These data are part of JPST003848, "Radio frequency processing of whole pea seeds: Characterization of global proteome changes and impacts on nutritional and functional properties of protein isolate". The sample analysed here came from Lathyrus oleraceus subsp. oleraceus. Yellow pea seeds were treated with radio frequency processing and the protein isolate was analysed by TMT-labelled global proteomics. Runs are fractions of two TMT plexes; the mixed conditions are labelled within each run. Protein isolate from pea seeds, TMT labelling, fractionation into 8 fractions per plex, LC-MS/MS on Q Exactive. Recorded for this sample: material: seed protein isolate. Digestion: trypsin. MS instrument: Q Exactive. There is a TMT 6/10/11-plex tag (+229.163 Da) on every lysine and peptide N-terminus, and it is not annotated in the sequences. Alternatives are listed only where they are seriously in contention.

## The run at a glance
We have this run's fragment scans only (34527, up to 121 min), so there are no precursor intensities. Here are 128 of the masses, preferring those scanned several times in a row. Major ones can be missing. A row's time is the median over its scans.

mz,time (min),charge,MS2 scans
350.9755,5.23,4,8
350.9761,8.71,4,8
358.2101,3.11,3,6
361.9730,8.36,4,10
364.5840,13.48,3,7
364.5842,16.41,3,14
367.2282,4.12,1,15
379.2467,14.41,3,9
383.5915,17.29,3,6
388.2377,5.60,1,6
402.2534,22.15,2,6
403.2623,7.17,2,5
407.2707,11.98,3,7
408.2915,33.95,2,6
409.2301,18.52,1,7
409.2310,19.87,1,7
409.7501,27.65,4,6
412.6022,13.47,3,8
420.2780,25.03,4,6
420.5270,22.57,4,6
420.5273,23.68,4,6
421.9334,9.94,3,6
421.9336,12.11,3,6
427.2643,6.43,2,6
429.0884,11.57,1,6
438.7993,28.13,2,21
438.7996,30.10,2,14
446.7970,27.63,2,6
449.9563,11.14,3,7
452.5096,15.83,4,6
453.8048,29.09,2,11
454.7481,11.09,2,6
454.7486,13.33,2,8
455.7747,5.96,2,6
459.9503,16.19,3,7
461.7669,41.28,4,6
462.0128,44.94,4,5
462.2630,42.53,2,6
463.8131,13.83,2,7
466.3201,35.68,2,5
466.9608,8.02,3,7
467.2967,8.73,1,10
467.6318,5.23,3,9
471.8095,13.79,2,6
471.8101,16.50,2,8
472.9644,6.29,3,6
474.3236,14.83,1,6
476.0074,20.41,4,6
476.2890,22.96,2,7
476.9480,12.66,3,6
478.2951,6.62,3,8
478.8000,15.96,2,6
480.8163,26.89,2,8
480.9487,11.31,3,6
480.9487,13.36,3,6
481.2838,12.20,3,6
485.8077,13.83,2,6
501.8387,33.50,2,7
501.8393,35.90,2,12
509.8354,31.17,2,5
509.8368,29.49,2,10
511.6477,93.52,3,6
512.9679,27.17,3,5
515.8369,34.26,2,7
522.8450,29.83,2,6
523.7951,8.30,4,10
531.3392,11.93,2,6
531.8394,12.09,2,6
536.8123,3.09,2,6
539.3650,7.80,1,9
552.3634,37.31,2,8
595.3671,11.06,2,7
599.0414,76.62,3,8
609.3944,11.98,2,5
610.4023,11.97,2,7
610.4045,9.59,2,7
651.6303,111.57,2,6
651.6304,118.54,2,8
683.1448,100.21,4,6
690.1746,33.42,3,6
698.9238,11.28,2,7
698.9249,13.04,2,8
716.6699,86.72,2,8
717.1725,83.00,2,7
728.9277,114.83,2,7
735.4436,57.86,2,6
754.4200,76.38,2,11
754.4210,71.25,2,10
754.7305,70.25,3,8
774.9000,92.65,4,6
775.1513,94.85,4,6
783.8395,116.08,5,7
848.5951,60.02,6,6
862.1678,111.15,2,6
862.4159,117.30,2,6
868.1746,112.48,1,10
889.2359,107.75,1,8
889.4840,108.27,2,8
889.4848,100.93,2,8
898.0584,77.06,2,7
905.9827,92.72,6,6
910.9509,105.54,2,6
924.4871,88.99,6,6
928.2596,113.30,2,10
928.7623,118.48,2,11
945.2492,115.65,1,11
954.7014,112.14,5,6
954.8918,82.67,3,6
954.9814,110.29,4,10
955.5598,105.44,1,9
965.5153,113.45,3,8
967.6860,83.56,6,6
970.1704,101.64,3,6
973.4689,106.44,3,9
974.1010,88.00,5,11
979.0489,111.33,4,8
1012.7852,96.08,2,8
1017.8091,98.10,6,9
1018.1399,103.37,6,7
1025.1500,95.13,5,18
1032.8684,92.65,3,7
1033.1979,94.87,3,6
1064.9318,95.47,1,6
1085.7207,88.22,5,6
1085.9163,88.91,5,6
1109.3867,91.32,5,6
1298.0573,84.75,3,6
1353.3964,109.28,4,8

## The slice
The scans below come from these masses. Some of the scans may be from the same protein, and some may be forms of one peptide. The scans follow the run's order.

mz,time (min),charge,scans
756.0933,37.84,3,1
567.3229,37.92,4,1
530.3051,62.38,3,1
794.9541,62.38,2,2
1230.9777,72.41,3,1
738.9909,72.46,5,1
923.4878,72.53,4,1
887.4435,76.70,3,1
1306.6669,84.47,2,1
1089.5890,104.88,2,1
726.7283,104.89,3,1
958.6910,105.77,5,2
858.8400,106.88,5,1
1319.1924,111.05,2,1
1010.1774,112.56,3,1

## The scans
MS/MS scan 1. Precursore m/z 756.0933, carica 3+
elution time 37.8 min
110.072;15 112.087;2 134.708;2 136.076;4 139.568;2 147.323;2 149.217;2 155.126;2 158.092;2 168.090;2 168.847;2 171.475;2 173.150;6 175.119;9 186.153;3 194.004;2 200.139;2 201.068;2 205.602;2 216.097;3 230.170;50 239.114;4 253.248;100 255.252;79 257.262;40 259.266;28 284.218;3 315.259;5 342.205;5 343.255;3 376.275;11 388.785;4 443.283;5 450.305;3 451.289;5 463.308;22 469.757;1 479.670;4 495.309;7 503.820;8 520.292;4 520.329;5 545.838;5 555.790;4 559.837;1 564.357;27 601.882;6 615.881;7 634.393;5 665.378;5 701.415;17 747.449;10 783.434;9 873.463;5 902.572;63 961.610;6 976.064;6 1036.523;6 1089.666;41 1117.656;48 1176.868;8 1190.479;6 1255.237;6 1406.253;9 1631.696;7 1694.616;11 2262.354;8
Peak labels: 376.275 is y(1), 463.308 is y(2), 564.357 is y(3), 701.415 is y(4), 873.463 is y(6), 1036.523 is y(7), 902.572 is b(4), 495.309 is b(5)++, 1117.656 is b(6), 615.881 is b(7)++, 783.434 is b(10)++, 342.205 is y(4)-H2O++, 1089.666 is a(6), 110.072 is Imm-H, 136.076 is Imm-Y, 230.170 is whole tag
Likeliest peptide: SKLDSQIYGDHTSK
Conf.: high, 99%
Source protein: Seed linoleate 9S-lipoxygenase-3 (LOX1.3, P09918)

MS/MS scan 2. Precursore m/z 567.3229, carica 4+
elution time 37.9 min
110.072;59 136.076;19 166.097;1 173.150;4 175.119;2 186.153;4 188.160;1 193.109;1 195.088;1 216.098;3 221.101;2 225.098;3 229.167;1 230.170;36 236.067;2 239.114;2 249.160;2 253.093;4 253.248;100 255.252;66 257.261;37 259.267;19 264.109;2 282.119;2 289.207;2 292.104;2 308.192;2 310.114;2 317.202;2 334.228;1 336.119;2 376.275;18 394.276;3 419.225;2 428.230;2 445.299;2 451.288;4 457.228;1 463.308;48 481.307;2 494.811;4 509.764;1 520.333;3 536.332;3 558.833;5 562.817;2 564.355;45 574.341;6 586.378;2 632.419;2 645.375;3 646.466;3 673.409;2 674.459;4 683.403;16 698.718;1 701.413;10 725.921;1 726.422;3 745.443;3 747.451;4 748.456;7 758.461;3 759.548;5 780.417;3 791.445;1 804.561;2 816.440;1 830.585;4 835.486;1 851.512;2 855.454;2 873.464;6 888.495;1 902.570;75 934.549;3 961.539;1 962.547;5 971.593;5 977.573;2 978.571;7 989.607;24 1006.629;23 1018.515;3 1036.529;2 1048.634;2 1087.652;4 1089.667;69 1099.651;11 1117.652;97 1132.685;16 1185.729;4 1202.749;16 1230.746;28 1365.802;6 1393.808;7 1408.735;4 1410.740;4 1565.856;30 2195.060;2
The same neutral mass as scan 1, at another charge and at about the same time. The peaks in common include that scan's b(4), b(6), y(1), y(2), y(3), y(4), y(6) and y(7).
Peak labels: 376.275 is y(1), 463.308 is y(2), 564.355 is y(3), 701.413 is y(4), 816.440 is y(5), 873.464 is y(6), 1036.529 is y(7), 317.202 is b(1), 674.459 is b(2), 394.276 is b(3)++, 902.570 is b(4), 989.607 is b(5), 1117.652 is b(6), 1230.746 is b(7), 1393.808 is b(8), 725.921 is b(9)++, 1565.856 is b(10), 445.299 is y(2)-H2O, 683.403 is y(4)-H2O, 855.454 is y(6)-H2O, 428.230 is y(6)-H2O++, 1018.515 is y(7)-H2O, 509.764 is y(7)-H2O++, 971.593 is b(5)-H2O, 1099.651 is b(6)-H2O, 289.207 is a(1), 646.466 is a(2), 759.548 is a(3), 1089.667 is a(6), 1202.749 is a(7), 562.817 is parent-H2O++++, 216.098 is int SQ, 221.101 is int HT-H2O, 225.098 is int DH-CO, 239.114 is int HT, 253.093 is int DH, 310.114 is int GDH, 336.119 is int YGD, 586.378 is int KLD, 673.409 is int KLDS, 110.072 is Imm-H, 136.076 is Imm-Y, 230.170 is whole tag
Likeliest peptide: SKLDSQIYGDHTSK
Conf.: high, 99%
Source protein: Seed linoleate 9S-lipoxygenase-3 (LOX1.3, P09918)

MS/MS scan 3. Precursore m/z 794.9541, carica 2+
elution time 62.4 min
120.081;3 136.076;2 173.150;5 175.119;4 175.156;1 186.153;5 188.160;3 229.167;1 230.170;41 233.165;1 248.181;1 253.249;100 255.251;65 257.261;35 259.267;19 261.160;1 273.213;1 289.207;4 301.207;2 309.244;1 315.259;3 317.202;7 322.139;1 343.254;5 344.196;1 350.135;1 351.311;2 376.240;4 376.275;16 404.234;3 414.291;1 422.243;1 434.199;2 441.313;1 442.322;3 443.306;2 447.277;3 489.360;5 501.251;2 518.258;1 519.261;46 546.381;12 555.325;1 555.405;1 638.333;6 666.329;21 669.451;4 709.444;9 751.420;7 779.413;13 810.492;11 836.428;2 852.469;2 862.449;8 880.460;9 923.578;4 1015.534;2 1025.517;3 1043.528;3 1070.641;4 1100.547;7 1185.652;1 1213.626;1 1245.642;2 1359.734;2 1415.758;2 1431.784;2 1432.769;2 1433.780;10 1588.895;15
Peak labels: 376.275 is y(1), 489.360 is y(2), 546.381 is y(3), 709.444 is y(4), 810.492 is y(5), 923.578 is y(6), 1070.641 is y(7), 317.202 is b(1), 404.234 is b(2), 519.261 is b(3), 666.329 is b(4), 779.413 is b(5), 880.460 is b(6), 1043.528 is b(7), 1100.547 is b(8), 1213.626 is b(9), 501.251 is b(3)-H2O, 862.449 is b(6)-H2O, 1025.517 is b(7)-H2O, 289.207 is a(1), 376.240 is a(2), 638.333 is a(4), 751.420 is a(5), 852.469 is a(6), 1015.534 is a(7), 1588.895 is parent, 322.139 is int TYG, 350.135 is int SDF, 120.081 is Imm-F, 136.076 is Imm-Y, 230.170 is whole tag
Likeliest peptide: SSDFLTYGLK
Conf.: medium, 80%
Alternatives: SSDFLTYGIK (very low, 20%)
Source protein: Seed linoleate 9S-lipoxygenase-3 (LOX1.3, P09918)

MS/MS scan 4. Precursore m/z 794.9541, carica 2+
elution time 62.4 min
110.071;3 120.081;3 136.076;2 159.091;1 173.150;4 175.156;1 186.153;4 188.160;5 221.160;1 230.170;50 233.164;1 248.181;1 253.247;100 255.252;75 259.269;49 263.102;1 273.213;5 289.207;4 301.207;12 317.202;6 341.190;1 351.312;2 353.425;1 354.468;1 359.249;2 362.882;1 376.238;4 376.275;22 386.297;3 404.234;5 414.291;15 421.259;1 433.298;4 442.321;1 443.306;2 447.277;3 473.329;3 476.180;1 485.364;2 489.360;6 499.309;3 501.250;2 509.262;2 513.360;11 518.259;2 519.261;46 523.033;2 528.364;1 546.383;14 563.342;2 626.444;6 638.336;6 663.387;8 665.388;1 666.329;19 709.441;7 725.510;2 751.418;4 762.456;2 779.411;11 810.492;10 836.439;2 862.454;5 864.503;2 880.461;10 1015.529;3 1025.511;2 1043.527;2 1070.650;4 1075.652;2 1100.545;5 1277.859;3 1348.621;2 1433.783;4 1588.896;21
Peak labels: 376.275 is y(1), 489.360 is y(2), 546.383 is y(3), 709.441 is y(4), 810.492 is y(5), 1070.650 is y(7), 317.202 is b(1), 404.234 is b(2), 519.261 is b(3), 666.329 is b(4), 779.411 is b(5), 880.461 is b(6), 1043.527 is b(7), 1100.545 is b(8), 359.249 is y(1)-NH3, 501.250 is b(3)-H2O, 862.454 is b(6)-H2O, 1025.511 is b(7)-H2O, 289.207 is a(1), 376.238 is a(2), 638.336 is a(4), 751.418 is a(5), 1015.529 is a(7), 1588.896 is parent, 120.081 is Imm-F, 136.076 is Imm-Y, 230.170 is whole tag
Likeliest peptide: SSDFLTYGLK
Conf.: medium, 80%
Alternatives: SSDFLTYGIK (very low, 20%)
Source protein: Seed linoleate 9S-lipoxygenase-3 (LOX1.3, P09918)

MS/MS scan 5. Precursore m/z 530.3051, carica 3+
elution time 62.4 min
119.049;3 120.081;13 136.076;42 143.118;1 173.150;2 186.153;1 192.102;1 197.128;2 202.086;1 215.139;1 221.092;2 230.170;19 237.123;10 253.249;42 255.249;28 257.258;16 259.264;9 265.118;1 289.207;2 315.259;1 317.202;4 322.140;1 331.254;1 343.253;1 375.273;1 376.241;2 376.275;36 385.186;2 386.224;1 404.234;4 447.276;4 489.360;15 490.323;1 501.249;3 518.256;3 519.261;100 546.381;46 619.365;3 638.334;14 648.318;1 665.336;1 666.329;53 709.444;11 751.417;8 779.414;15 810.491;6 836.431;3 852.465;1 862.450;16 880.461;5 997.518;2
Peak labels: 376.275 is y(1), 489.360 is y(2), 546.381 is y(3), 709.444 is y(4), 810.491 is y(5), 317.202 is b(1), 404.234 is b(2), 519.261 is b(3), 666.329 is b(4), 779.414 is b(5), 880.461 is b(6), 386.224 is b(2)-H2O, 501.249 is b(3)-H2O, 648.318 is b(4)-H2O, 862.450 is b(6)-H2O, 289.207 is a(1), 376.241 is a(2), 638.334 is a(4), 751.417 is a(5), 852.465 is a(6), 197.128 is int LT-H2O, 215.139 is int LT, 221.092 is int YG, 237.123 is int TY-CO, 265.118 is int TY, 322.140 is int TYG, 120.081 is Imm-F, 136.076 is Imm-Y, 230.170 is whole tag
Likeliest peptide: SSDFLTYGLK
Conf.: medium, 80%
Alternatives: SSDFLTYGIK (very low, 20%)
Source protein: Seed linoleate 9S-lipoxygenase-3 (LOX1.3, P09918)

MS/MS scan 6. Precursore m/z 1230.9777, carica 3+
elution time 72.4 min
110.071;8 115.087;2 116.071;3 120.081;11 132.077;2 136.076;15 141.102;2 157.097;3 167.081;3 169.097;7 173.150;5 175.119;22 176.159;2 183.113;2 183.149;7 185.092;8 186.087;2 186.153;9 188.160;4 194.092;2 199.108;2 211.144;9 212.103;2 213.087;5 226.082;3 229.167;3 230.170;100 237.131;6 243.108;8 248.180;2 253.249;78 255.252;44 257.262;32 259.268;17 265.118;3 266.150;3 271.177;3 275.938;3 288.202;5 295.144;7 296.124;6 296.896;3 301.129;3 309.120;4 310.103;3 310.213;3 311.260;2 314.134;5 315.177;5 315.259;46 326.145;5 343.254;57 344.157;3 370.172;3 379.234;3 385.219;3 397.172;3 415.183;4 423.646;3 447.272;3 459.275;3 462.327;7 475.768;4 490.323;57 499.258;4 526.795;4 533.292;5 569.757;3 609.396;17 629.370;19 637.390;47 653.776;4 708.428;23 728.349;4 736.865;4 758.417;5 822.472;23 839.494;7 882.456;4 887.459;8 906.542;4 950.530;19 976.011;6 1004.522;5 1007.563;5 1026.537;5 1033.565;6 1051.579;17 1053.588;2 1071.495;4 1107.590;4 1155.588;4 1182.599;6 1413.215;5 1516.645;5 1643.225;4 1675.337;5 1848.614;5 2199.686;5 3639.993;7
Peak labels: 175.119 is y(1), 288.202 is y(2), 629.370 is y(5), 758.417 is y(6), 887.459 is y(7), 736.865 is y(11)++, 1182.599 is y(20)++, 343.254 is b(1), 490.323 is b(2), 637.390 is b(3), 708.428 is b(4), 822.472 is b(5), 950.530 is b(6), 1051.579 is b(7), 271.177 is y(2)-NH3, 385.219 is y(3)-NH3, 499.258 is y(4)-NH3, 728.349 is y(11)-NH3++, 882.456 is y(14)-H2O++, 1033.565 is b(7)-H2O, 315.259 is a(1), 462.327 is a(2), 609.396 is a(3), 141.102 is int PA-CO, 157.097 is int PS-CO, 167.081 is int PS-H2O, 169.097 is int PA, 183.149 is int LP-CO, 185.092 is int PS, 186.087 is int AN, 199.108 is int TP, 211.144 is int LP, 243.108 is int NQ, 265.118 is int TY, 266.150 is int PAP, 295.144 is int FF, 296.124 is int PSE-H2O, 301.129 is int HY, 310.213 is int PLV, 314.134 is int PSE, 326.145 is int NQT-H2O, 344.157 is int NQT, 379.234 is int PAPL, 415.183 is int PSET, 447.272 is int PLVH, 110.071 is Imm-H, 120.081 is Imm-F, 136.076 is Imm-Y, 230.170 is whole tag
Likeliest peptide: IFFANQTYLPSETPAPLVHYREEELNNLR
Conf.: high, 99%
Source protein: Seed linoleate 9S-lipoxygenase-3 (LOX1.3, P09918)

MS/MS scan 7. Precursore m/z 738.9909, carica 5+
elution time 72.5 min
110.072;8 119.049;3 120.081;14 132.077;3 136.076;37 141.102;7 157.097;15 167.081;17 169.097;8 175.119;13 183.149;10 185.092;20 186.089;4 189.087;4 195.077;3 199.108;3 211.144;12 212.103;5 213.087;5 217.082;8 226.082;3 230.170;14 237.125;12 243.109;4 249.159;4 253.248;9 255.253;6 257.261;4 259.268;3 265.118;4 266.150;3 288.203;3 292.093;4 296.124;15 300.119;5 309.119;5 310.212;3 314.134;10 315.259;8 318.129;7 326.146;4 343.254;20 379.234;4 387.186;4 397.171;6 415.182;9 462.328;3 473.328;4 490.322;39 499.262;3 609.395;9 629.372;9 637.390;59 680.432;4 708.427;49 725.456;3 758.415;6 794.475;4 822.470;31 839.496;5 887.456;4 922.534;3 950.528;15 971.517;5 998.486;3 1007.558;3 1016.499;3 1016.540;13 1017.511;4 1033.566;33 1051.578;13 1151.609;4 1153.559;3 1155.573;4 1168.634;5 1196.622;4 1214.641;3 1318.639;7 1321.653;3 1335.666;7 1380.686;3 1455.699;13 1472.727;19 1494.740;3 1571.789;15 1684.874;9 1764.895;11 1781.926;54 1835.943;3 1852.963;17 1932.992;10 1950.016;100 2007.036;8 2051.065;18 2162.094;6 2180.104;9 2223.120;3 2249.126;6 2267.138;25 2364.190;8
The same neutral mass as scan 6, in a different charge state and at about the same time. Shared peaks include that scan's b(5), b(6), b(7), y(1), y(2), y(5), y(6) and y(7).
Peak labels: 175.119 is y(1), 288.203 is y(2), 629.372 is y(5), 758.415 is y(6), 887.456 is y(7), 1016.499 is y(8), 1335.666 is y(10), 1472.727 is y(11), 1571.789 is y(12), 1684.874 is y(13), 1781.926 is y(14), 1852.963 is y(15), 1950.016 is y(16), 2051.065 is y(17), 2180.104 is y(18), 2267.138 is y(19), 2364.190 is y(20), 343.254 is b(1), 490.322 is b(2), 637.390 is b(3), 708.427 is b(4), 822.470 is b(5), 950.528 is b(6), 1051.578 is b(7), 1214.641 is b(8), 2007.036 is b(16), 499.262 is y(4)-NH3, 998.486 is y(8)-H2O, 1155.573 is y(9)-NH3, 1318.639 is y(10)-NH3, 1455.699 is y(11)-NH3, 1764.895 is y(14)-NH3, 1835.943 is y(15)-NH3, 1932.992 is y(16)-NH3, 2162.094 is y(18)-H2O, 2249.126 is y(19)-H2O, 1033.566 is b(7)-H2O, 1196.622 is b(8)-H2O, 315.259 is a(1), 462.328 is a(2), 609.395 is a(3), 680.432 is a(4), 794.475 is a(5), 922.534 is a(6), 141.102 is int PA-CO, 157.097 is int PS-CO, 167.081 is int PS-H2O, 169.097 is int PA, 183.149 is int LP-CO, 185.092 is int PS, 186.089 is int AN, 189.087 is int SE-CO, 199.108 is int TP, 211.144 is int LP, 217.082 is int SE, 237.125 is int TY-CO, 243.109 is int NQ, 265.118 is int TY, 266.150 is int PAP, 296.124 is int PSE-H2O, 300.119 is int SET-H2O, 310.212 is int PLV, 314.134 is int PSE, 318.129 is int SET, 379.234 is int PAPL, 415.182 is int PSET, 110.072 is Imm-H, 120.081 is Imm-F, 136.076 is Imm-Y, 230.170 is whole tag
Likeliest peptide: IFFANQTYLPSETPAPLVHYREEELNNLR
Conf.: high, 99%
Source protein: Seed linoleate 9S-lipoxygenase-3 (LOX1.3, P09918)

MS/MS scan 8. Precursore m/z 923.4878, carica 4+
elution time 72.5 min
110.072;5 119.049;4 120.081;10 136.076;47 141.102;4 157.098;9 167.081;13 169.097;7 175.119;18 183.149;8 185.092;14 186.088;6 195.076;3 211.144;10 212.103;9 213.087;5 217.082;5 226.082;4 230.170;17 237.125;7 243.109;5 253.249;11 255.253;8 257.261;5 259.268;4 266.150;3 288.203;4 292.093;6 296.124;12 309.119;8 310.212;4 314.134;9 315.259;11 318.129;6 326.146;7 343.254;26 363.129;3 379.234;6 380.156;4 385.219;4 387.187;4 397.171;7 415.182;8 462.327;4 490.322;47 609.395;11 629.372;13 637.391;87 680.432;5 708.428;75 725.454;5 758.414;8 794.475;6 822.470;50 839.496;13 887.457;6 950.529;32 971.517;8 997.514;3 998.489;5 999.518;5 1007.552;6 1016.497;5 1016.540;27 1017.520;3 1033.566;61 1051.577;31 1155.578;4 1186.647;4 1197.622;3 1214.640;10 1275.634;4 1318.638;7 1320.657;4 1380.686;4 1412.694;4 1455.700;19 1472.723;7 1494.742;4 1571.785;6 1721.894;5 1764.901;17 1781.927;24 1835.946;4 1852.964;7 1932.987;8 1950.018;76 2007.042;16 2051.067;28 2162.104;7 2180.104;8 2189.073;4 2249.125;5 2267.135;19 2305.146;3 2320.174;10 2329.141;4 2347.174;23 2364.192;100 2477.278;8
Same neutral mass as scan 7, in a different charge state and at about the same time. The peaks in common include that scan's y(12), y(14), y(15), y(16), y(17), y(18), y(19) and y(20).
Peak labels: 175.119 is y(1), 288.203 is y(2), 629.372 is y(5), 758.414 is y(6), 887.457 is y(7), 1016.497 is y(8), 1472.723 is y(11), 1571.785 is y(12), 1781.927 is y(14), 1852.964 is y(15), 1950.018 is y(16), 2051.067 is y(17), 2180.104 is y(18), 2267.135 is y(19), 2364.192 is y(20), 2477.278 is y(21), 343.254 is b(1), 490.322 is b(2), 637.391 is b(3), 708.428 is b(4), 822.470 is b(5), 950.529 is b(6), 1051.577 is b(7), 1214.640 is b(8), 2007.042 is b(16), 385.219 is y(3)-NH3, 998.489 is y(8)-H2O, 1155.578 is y(9)-NH3, 1318.638 is y(10)-NH3, 1455.700 is y(11)-NH3, 1764.901 is y(14)-NH3, 1835.946 is y(15)-NH3, 1932.987 is y(16)-NH3, 1017.520 is y(17)-NH3++, 2162.104 is y(18)-H2O, 2249.125 is y(19)-H2O, 2347.174 is y(20)-NH3, 1033.566 is b(7)-H2O, 1197.622 is b(8)-NH3, 315.259 is a(1), 462.327 is a(2), 609.395 is a(3), 680.432 is a(4), 794.475 is a(5), 1186.647 is a(8), 141.102 is int PA-CO, 157.098 is int PS-CO, 167.081 is int PS-H2O, 169.097 is int PA, 183.149 is int LP-CO, 185.092 is int PS, 186.088 is int AN, 211.144 is int LP, 217.082 is int SE, 243.109 is int NQ, 266.150 is int PAP, 296.124 is int PSE-H2O, 310.212 is int PLV, 314.134 is int PSE, 318.129 is int SET, 379.234 is int PAPL, 415.182 is int PSET, 110.072 is Imm-H, 120.081 is Imm-F, 136.076 is Imm-Y, 230.170 is whole tag
Likeliest peptide: IFFANQTYLPSETPAPLVHYREEELNNLR
Conf.: high, 99%
Source protein: Seed linoleate 9S-lipoxygenase-3 (LOX1.3, P09918)

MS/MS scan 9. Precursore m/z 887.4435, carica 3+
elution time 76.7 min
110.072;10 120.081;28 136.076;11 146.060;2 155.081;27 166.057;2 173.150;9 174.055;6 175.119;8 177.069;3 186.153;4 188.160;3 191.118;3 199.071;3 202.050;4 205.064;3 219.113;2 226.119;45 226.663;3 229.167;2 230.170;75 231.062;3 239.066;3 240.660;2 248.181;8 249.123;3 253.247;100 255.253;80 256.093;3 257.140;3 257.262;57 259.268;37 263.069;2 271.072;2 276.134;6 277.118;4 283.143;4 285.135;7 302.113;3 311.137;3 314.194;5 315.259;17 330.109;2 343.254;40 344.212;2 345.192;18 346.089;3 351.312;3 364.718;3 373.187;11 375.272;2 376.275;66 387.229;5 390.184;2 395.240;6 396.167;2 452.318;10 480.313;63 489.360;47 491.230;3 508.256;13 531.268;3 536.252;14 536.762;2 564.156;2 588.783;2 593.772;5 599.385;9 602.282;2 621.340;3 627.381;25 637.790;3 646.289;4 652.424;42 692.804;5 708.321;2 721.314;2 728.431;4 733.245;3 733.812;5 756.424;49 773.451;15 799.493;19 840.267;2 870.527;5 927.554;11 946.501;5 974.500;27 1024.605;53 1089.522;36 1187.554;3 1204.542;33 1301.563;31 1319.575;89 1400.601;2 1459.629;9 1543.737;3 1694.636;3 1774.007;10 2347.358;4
Peak labels: 376.275 is y(1), 489.360 is y(2), 652.424 is y(3), 799.493 is y(4), 870.527 is y(5), 927.554 is y(6), 1024.605 is y(7), 343.254 is b(1), 480.313 is b(2), 240.660 is b(2)++, 627.381 is b(3), 314.194 is b(3)++, 756.424 is b(4), 974.500 is b(5), 1089.522 is b(6), 1204.542 is b(7), 1319.575 is b(8), 733.812 is b(9)++, 593.772 is b(7)-H2O++, 1301.563 is b(8)-H2O, 1459.629 is b(10)-CH4SO, 315.259 is a(1), 452.318 is a(2), 599.385 is a(3), 728.431 is a(4), 946.501 is a(5), 155.081 is int PG, 177.069 is int M[Oxidation]G-CO, 191.118 is int AF-CO, 205.064 is int M[Oxidation]G, 219.113 is int AF, 226.119 is int PGA, 231.062 is int DD, 249.123 is int FE-CO, 257.140 is int HF-CO, 263.069 is int DM[Oxidation], 276.134 is int GAF, 277.118 is int FE, 283.143 is int FY-CO, 285.135 is int HF, 311.137 is int FY, 346.089 is int DDD, 373.187 is int PGAF, 536.252 is int PGAFY, 564.156 is int W[Dioxidation]DDD, 110.072 is Imm-H, 120.081 is Imm-F, 136.076 is Imm-Y, 230.170 is whole tag
Likeliest peptide: IHFEW[Dioxidation]DDDM[Oxidation]GIPGAFYIK
Conf.: fairly high, 90%
Source protein: Seed linoleate 9S-lipoxygenase-3 (LOX1.3, P09918)

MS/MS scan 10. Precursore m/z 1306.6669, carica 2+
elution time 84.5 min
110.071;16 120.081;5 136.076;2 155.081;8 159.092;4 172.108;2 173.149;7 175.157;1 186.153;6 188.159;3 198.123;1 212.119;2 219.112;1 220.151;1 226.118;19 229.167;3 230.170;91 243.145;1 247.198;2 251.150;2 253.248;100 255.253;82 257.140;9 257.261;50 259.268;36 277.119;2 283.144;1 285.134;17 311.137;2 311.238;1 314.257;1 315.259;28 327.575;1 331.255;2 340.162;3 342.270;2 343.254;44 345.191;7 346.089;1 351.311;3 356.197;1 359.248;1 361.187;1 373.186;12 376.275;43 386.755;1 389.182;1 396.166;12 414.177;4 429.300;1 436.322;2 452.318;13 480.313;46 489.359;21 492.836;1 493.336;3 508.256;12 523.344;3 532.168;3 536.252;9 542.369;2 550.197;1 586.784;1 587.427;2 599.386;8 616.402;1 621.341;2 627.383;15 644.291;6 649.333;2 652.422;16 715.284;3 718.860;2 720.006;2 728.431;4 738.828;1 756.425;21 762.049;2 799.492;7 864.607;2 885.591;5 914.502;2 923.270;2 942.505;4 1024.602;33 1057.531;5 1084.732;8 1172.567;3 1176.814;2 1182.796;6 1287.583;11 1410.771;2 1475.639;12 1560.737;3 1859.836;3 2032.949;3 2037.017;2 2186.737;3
Relative to scan 9, this peptide measures about 47.99 Da lighter. The peaks in common include that scan's b(2), b(3), b(4), y(1), y(2), y(3), y(4) and y(7).
Peak labels: 376.275 is y(1), 489.359 is y(2), 652.422 is y(3), 799.492 is y(4), 1024.602 is y(7), 343.254 is b(1), 480.313 is b(2), 627.383 is b(3), 756.425 is b(4), 942.505 is b(5), 1057.531 is b(6), 1172.567 is b(7), 1287.583 is b(8), 1475.639 is b(10), 359.248 is y(1)-NH3, 315.259 is a(1), 452.318 is a(2), 599.386 is a(3), 728.431 is a(4), 914.502 is a(5), 226.118 is int PGA, 346.089 is int DDD, 373.186 is int PGAF, 396.166 is int HFE-H2O, 414.177 is int HFE, 532.168 is int WDDD, 536.252 is int PGAFY, 649.333 is int PGAFYI, 110.071 is Imm-H, 120.081 is Imm-F, 136.076 is Imm-Y, 159.092 is Imm-W, 230.170 is whole tag
Likeliest peptide: IHFEWDDDMGIPGAFYIK
Conf.: high, 99%
Source protein: Seed linoleate 9S-lipoxygenase-3 (LOX1.3, P09918)

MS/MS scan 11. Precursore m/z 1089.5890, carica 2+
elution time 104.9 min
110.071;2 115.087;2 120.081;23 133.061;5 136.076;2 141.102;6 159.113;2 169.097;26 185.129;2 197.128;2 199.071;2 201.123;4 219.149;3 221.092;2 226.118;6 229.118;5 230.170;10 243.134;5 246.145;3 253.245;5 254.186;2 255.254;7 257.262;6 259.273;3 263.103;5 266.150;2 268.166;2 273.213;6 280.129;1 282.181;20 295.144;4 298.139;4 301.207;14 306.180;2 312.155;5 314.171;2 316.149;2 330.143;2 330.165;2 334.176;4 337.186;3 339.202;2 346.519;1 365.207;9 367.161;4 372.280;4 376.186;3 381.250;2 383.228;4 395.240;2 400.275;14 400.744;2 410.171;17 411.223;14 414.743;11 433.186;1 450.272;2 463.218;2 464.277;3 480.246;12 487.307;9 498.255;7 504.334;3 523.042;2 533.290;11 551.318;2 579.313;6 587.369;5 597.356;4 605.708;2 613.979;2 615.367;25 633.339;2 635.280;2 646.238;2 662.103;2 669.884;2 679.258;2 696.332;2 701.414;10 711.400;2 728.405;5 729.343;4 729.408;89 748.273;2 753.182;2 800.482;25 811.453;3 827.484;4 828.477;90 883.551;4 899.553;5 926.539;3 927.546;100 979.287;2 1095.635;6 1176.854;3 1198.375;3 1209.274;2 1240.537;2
Peak labels: 133.061 is y(1), 246.145 is y(2), 301.207 is b(1), 400.275 is b(2), 487.307 is b(3), 615.367 is b(4), 729.408 is b(5), 828.477 is b(6), 927.546 is b(7), 1095.635 is b(9), 229.118 is y(2)-NH3, 597.356 is b(4)-H2O, 711.400 is b(5)-H2O, 811.453 is b(6)-NH3, 273.213 is a(1), 372.280 is a(2), 587.369 is a(4), 701.414 is a(5), 800.482 is a(6), 899.553 is a(7), 141.102 is int PA-CO, 169.097 is int PA, 185.129 is int AL, 197.128 is int VP, 243.134 is int LE, 263.103 is int FD, 268.166 is int VPA, 282.181 is int PAL, 295.144 is int FF, 298.139 is int ESV-H2O, 312.155 is int LES-H2O, 314.171 is int ALE, 316.149 is int ESV, 330.143 is int SQN, 330.165 is int LES, 334.176 is int SVF, 376.186 is int FDL, 381.250 is int VPAL, 410.171 is int FFD, 411.223 is int PALE, 463.218 is int ESVF, 498.255 is int PALES, 120.081 is Imm-F, 230.170 is whole tag
Likeliest peptide: AVSQNVVPALESVFFDLN
Conf.: high, 99%
Source protein: Seed linoleate 9S-lipoxygenase-3 (LOX1.3, P09918)

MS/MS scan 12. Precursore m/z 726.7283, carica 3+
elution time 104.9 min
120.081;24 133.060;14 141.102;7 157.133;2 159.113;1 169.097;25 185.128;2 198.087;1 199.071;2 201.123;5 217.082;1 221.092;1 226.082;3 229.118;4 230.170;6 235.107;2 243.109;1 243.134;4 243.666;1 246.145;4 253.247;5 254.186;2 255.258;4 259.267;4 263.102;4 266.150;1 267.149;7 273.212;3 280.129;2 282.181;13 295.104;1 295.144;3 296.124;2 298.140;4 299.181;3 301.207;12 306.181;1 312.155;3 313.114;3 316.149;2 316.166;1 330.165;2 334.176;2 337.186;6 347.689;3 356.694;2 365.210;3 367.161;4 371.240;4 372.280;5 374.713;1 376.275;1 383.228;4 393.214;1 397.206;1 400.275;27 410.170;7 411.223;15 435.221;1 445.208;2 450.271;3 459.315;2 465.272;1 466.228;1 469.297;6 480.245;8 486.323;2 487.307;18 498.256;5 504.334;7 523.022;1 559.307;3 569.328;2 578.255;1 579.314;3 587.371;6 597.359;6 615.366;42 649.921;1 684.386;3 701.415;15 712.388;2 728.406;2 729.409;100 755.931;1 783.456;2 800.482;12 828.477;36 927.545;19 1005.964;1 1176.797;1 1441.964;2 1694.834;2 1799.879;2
The same neutral mass as scan 11, in a different charge state and at about the same time. The peaks in common include that scan's b(2), b(3), b(4), b(5), b(6), b(7), y(1) and y(2).
Peak labels: 133.060 is y(1), 246.145 is y(2), 301.207 is b(1), 400.275 is b(2), 487.307 is b(3), 615.366 is b(4), 729.409 is b(5), 828.477 is b(6), 927.545 is b(7), 229.118 is y(2)-NH3, 469.297 is b(3)-H2O, 597.359 is b(4)-H2O, 712.388 is b(5)-NH3, 273.212 is a(1), 372.280 is a(2), 459.315 is a(3), 587.371 is a(4), 701.415 is a(5), 800.482 is a(6), 141.102 is int PA-CO, 157.133 is int AL-CO, 169.097 is int PA, 185.128 is int AL, 199.071 is int ES-H2O, 217.082 is int ES, 235.107 is int FD-CO, 243.109 is int QN, 243.134 is int LE, 263.102 is int FD, 267.149 is int FF-CO, 282.181 is int PAL, 295.144 is int FF, 298.140 is int ESV-H2O, 312.155 is int LES-H2O, 316.149 is int ESV, 316.166 is int SVF-H2O, 330.165 is int LES, 334.176 is int SVF, 410.170 is int FFD, 411.223 is int PALE, 498.256 is int PALES, 120.081 is Imm-F, 230.170 is whole tag
Likeliest peptide: AVSQNVVPALESVFFDLN
Conf.: high, 99%
Source protein: Seed linoleate 9S-lipoxygenase-3 (LOX1.3, P09918)

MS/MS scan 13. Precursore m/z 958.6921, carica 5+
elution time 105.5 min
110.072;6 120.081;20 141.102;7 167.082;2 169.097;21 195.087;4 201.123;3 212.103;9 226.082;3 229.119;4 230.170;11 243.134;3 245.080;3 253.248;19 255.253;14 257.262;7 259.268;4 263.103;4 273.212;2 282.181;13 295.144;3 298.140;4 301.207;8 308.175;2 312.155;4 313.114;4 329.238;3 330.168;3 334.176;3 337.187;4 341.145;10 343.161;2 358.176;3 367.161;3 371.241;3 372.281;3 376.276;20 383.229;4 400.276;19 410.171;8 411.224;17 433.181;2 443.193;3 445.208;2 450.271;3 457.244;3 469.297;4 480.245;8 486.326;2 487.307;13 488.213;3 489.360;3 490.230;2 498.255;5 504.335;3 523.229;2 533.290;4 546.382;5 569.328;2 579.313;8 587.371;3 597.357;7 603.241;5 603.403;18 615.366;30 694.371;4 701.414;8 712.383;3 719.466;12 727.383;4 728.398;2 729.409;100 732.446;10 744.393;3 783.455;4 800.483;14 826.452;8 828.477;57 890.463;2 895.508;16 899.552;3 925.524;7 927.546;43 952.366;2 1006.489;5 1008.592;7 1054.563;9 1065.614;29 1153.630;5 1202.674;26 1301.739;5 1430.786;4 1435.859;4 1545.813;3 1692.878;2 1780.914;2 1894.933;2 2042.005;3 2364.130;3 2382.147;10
Against scan 11, the neutral mass is about 2611.26 Da heavier. Shared peaks include scan 11's b(1), b(2), b(3), b(4), b(5), b(6) and b(7).
Peak labels: 376.276 is y(1), 489.360 is y(2), 546.382 is y(3), 603.403 is y(4), 732.446 is y(5), 895.508 is y(6), 1008.592 is y(7), 1065.614 is y(8), 1202.674 is y(9), 1301.739 is y(10), 1430.786 is y(11), 1545.813 is y(12), 1692.878 is y(13), 890.463 is y(14)++, 1894.933 is y(15), 2042.005 is y(16), 2382.147 is y(19), 301.207 is b(1), 400.276 is b(2), 487.307 is b(3), 615.366 is b(4), 729.409 is b(5), 828.477 is b(6), 927.546 is b(7), 2364.130 is y(19)-H2O, 469.297 is b(3)-H2O, 597.357 is b(4)-H2O, 712.383 is b(5)-NH3, 273.212 is a(1), 372.281 is a(2), 587.371 is a(4), 701.414 is a(5), 800.483 is a(6), 899.552 is a(7), 141.102 is int PA-CO, 169.097 is int PA, 195.087 is int HG, 201.123 is int DL-CO, 212.103 is int PN, 229.119 is int DL, 243.134 is int LE, 263.103 is int FD, 282.181 is int PAL, 295.144 is int FF, 312.155 is int LES-H2O, 330.168 is int LES, 334.176 is int SVF, 341.145 is int PNE, 343.161 is int DLN, 410.171 is int FFD, 411.224 is int PALE, 488.213 is int PNEF, 490.230 is int FDLN, 498.255 is int PALES, 603.241 is int PNEFD, 110.072 is Imm-H, 120.081 is Imm-F, 230.170 is whole tag
Likeliest peptide: AVSQNVVPALESVFFDLNFTPNEFDSFDEVHGLYEGGIK
Conf.: high, 99%
Source protein: Seed linoleate 9S-lipoxygenase-3 (LOX1.3, P09918)

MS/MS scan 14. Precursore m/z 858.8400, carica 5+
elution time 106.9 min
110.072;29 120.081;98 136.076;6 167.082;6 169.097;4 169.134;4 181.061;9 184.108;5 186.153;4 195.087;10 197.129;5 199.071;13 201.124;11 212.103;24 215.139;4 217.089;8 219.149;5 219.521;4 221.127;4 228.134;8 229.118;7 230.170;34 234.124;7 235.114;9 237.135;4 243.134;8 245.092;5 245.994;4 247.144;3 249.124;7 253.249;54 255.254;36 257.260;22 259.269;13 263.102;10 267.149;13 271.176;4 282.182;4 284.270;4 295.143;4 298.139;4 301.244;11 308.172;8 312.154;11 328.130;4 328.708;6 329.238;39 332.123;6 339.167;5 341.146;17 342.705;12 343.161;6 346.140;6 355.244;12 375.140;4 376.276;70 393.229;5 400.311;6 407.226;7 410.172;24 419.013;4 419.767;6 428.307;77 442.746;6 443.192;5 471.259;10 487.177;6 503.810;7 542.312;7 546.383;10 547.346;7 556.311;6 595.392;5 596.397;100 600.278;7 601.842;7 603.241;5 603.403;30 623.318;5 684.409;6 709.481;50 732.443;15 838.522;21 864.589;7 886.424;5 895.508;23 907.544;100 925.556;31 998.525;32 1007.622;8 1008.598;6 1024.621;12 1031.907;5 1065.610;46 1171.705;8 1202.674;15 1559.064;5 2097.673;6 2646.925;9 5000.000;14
Against scan 13, this peptide measures about 499.26 Da lighter. The peaks in common include that scan's y(1), y(3), y(4), y(5), y(6), y(7), y(8) and y(9).
Peak labels: 376.276 is y(1), 546.383 is y(3), 603.403 is y(4), 732.443 is y(5), 895.508 is y(6), 1008.598 is y(7), 1065.610 is y(8), 1202.674 is y(9), 601.842 is y(9)++, 329.238 is b(1), 428.307 is b(2), 596.397 is b(4), 709.481 is b(5), 838.522 is b(6), 925.556 is b(7), 1024.621 is b(8), 907.544 is b(7)-H2O, 301.244 is a(1), 400.311 is a(2), 169.097 is int PA, 169.134 is int VP-CO, 184.108 is int PN-CO, 195.087 is int HG, 197.129 is int VP, 201.124 is int DL-CO, 212.103 is int PN, 215.139 is int LE-CO, 219.149 is int VF-CO, 221.127 is int FT-CO, 228.134 is int LN, 229.118 is int DL, 237.135 is int VH, 243.134 is int LE, 247.144 is int VF, 249.124 is int FT, 263.102 is int FD, 267.149 is int FF-CO, 282.182 is int PAL, 295.143 is int FF, 308.172 is int HGL, 341.146 is int PNE, 343.161 is int DLN, 410.172 is int FFD, 603.241 is int PNEFD, 110.072 is Imm-H, 120.081 is Imm-F, 136.076 is Imm-Y, 230.170 is whole tag
Likeliest peptide: VVPALESVFFDLNFTPNEFDSFDEVHGLYEGGIK
Conf.: fairly high, 90%
Source protein: Seed linoleate 9S-lipoxygenase-3 (LOX1.3, P09918)

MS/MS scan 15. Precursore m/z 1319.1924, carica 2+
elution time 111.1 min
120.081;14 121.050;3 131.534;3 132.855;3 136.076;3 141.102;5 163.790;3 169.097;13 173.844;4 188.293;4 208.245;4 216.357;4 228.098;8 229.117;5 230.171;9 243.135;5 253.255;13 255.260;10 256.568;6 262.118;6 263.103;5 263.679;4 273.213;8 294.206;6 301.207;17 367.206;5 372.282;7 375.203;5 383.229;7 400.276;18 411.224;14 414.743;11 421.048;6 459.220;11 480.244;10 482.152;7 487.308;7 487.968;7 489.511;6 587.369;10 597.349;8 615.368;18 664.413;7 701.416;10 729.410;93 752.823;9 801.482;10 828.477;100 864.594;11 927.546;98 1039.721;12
Relative to scan 11, this peptide measures about 459.21 Da heavier. The peaks in common include that scan's b(1), b(2), b(3), b(4), b(5), b(6) and b(7).
Peak labels: 301.207 is b(1), 400.276 is b(2), 487.308 is b(3), 615.368 is b(4), 729.410 is b(5), 828.477 is b(6), 927.546 is b(7), 273.213 is a(1), 372.282 is a(2), 587.369 is a(4), 701.416 is a(5), 141.102 is int PA-CO, 169.097 is int PA, 229.117 is int DL, 243.135 is int LE, 262.118 is int NF, 263.103 is int FD, 375.203 is int LNF, 411.224 is int PALE, 120.081 is Imm-F, 230.171 is whole tag
Likeliest peptide: AVSQNVVPALESVFFDLNFTPN
Conf.: medium, 75%
Source protein: Seed linoleate 9S-lipoxygenase-3 (LOX1.3, P09918), if the peptide is right

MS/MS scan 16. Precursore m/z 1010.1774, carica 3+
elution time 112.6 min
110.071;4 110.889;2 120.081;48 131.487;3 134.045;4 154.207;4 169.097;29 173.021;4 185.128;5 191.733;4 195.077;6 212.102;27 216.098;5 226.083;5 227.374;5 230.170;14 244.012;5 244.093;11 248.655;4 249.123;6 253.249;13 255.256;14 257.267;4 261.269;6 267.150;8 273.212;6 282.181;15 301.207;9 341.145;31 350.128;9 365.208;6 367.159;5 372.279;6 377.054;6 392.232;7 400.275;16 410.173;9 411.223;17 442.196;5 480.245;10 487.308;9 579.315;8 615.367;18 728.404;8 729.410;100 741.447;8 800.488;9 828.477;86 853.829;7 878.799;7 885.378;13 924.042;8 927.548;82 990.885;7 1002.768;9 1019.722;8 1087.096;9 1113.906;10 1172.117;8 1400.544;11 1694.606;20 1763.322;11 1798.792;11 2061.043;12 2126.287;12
Against scan 11, this peptide measures about 850.35 Da heavier. Shared peaks include that scan's b(1), b(2), b(3), b(4), b(5), b(6) and b(7).
Peak labels: 134.045 is y(1), 301.207 is b(1), 400.275 is b(2), 487.308 is b(3), 615.367 is b(4), 729.410 is b(5), 828.477 is b(6), 927.548 is b(7), 273.212 is a(1), 372.279 is a(2), 800.488 is a(6), 169.097 is int PA, 185.128 is int AL, 212.102 is int PN, 216.098 is int SQ, 226.083 is int NE-H2O, 244.093 is int NE, 249.123 is int FT, 282.181 is int PAL, 341.145 is int PNE, 410.173 is int FFD, 411.223 is int PALE, 442.196 is int TPNE, 120.081 is Imm-F, 230.170 is whole tag
Likeliest peptide: AVSQNVVPALESVFFDLNFTPNEFD
Conf.: fairly high, 90%
Source protein: Seed linoleate 9S-lipoxygenase-3 (LOX1.3, P09918)

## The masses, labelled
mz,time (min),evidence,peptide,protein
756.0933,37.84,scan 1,SKLDSQIYGDHTSK,LOX1.3
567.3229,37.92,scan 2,SKLDSQIYGDHTSK,LOX1.3
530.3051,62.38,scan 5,SSDFLTYGLK (I or L uncertain),LOX1.3
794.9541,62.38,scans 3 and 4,SSDFLTYGLK (I or L uncertain),LOX1.3
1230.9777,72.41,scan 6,IFFANQTYLPSETPAPLVHYREEELNNLR,LOX1.3
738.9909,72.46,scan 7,IFFANQTYLPSETPAPLVHYREEELNNLR,LOX1.3
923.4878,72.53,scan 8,IFFANQTYLPSETPAPLVHYREEELNNLR,LOX1.3
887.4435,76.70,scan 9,IHFEW[Dioxidation]DDDM[Oxidation]GIPGAFYIK,LOX1.3
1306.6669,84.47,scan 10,IHFEWDDDMGIPGAFYIK,LOX1.3
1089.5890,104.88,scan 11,AVSQNVVPALESVFFDLN,LOX1.3
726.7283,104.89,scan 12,AVSQNVVPALESVFFDLN,LOX1.3
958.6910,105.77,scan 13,AVSQNVVPALESVFFDLNFTPNEFDSFDEVHGLYEGGIK,LOX1.3
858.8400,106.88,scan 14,VVPALESVFFDLNFTPNEFDSFDEVHGLYEGGIK,LOX1.3
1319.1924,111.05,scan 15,AVSQNVVPALESVFFDLNFTPN (uncertain),"LOX1.3, if the peptide is right"
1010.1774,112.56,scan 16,AVSQNVVPALESVFFDLNFTPNEFD,LOX1.3

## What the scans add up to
- Scans 1, 2, 3, 4, 5, 6, 7, 8, 9, 10, 11, 12, 13, 14 and 16: 8 peptides of Seed linoleate 9S-lipoxygenase-3 (LOX1.3, P09918). These scans cover residues 104-121, 163-191, 272-320 and 391-404 of its 861 residues. Scan 15 may belong here too.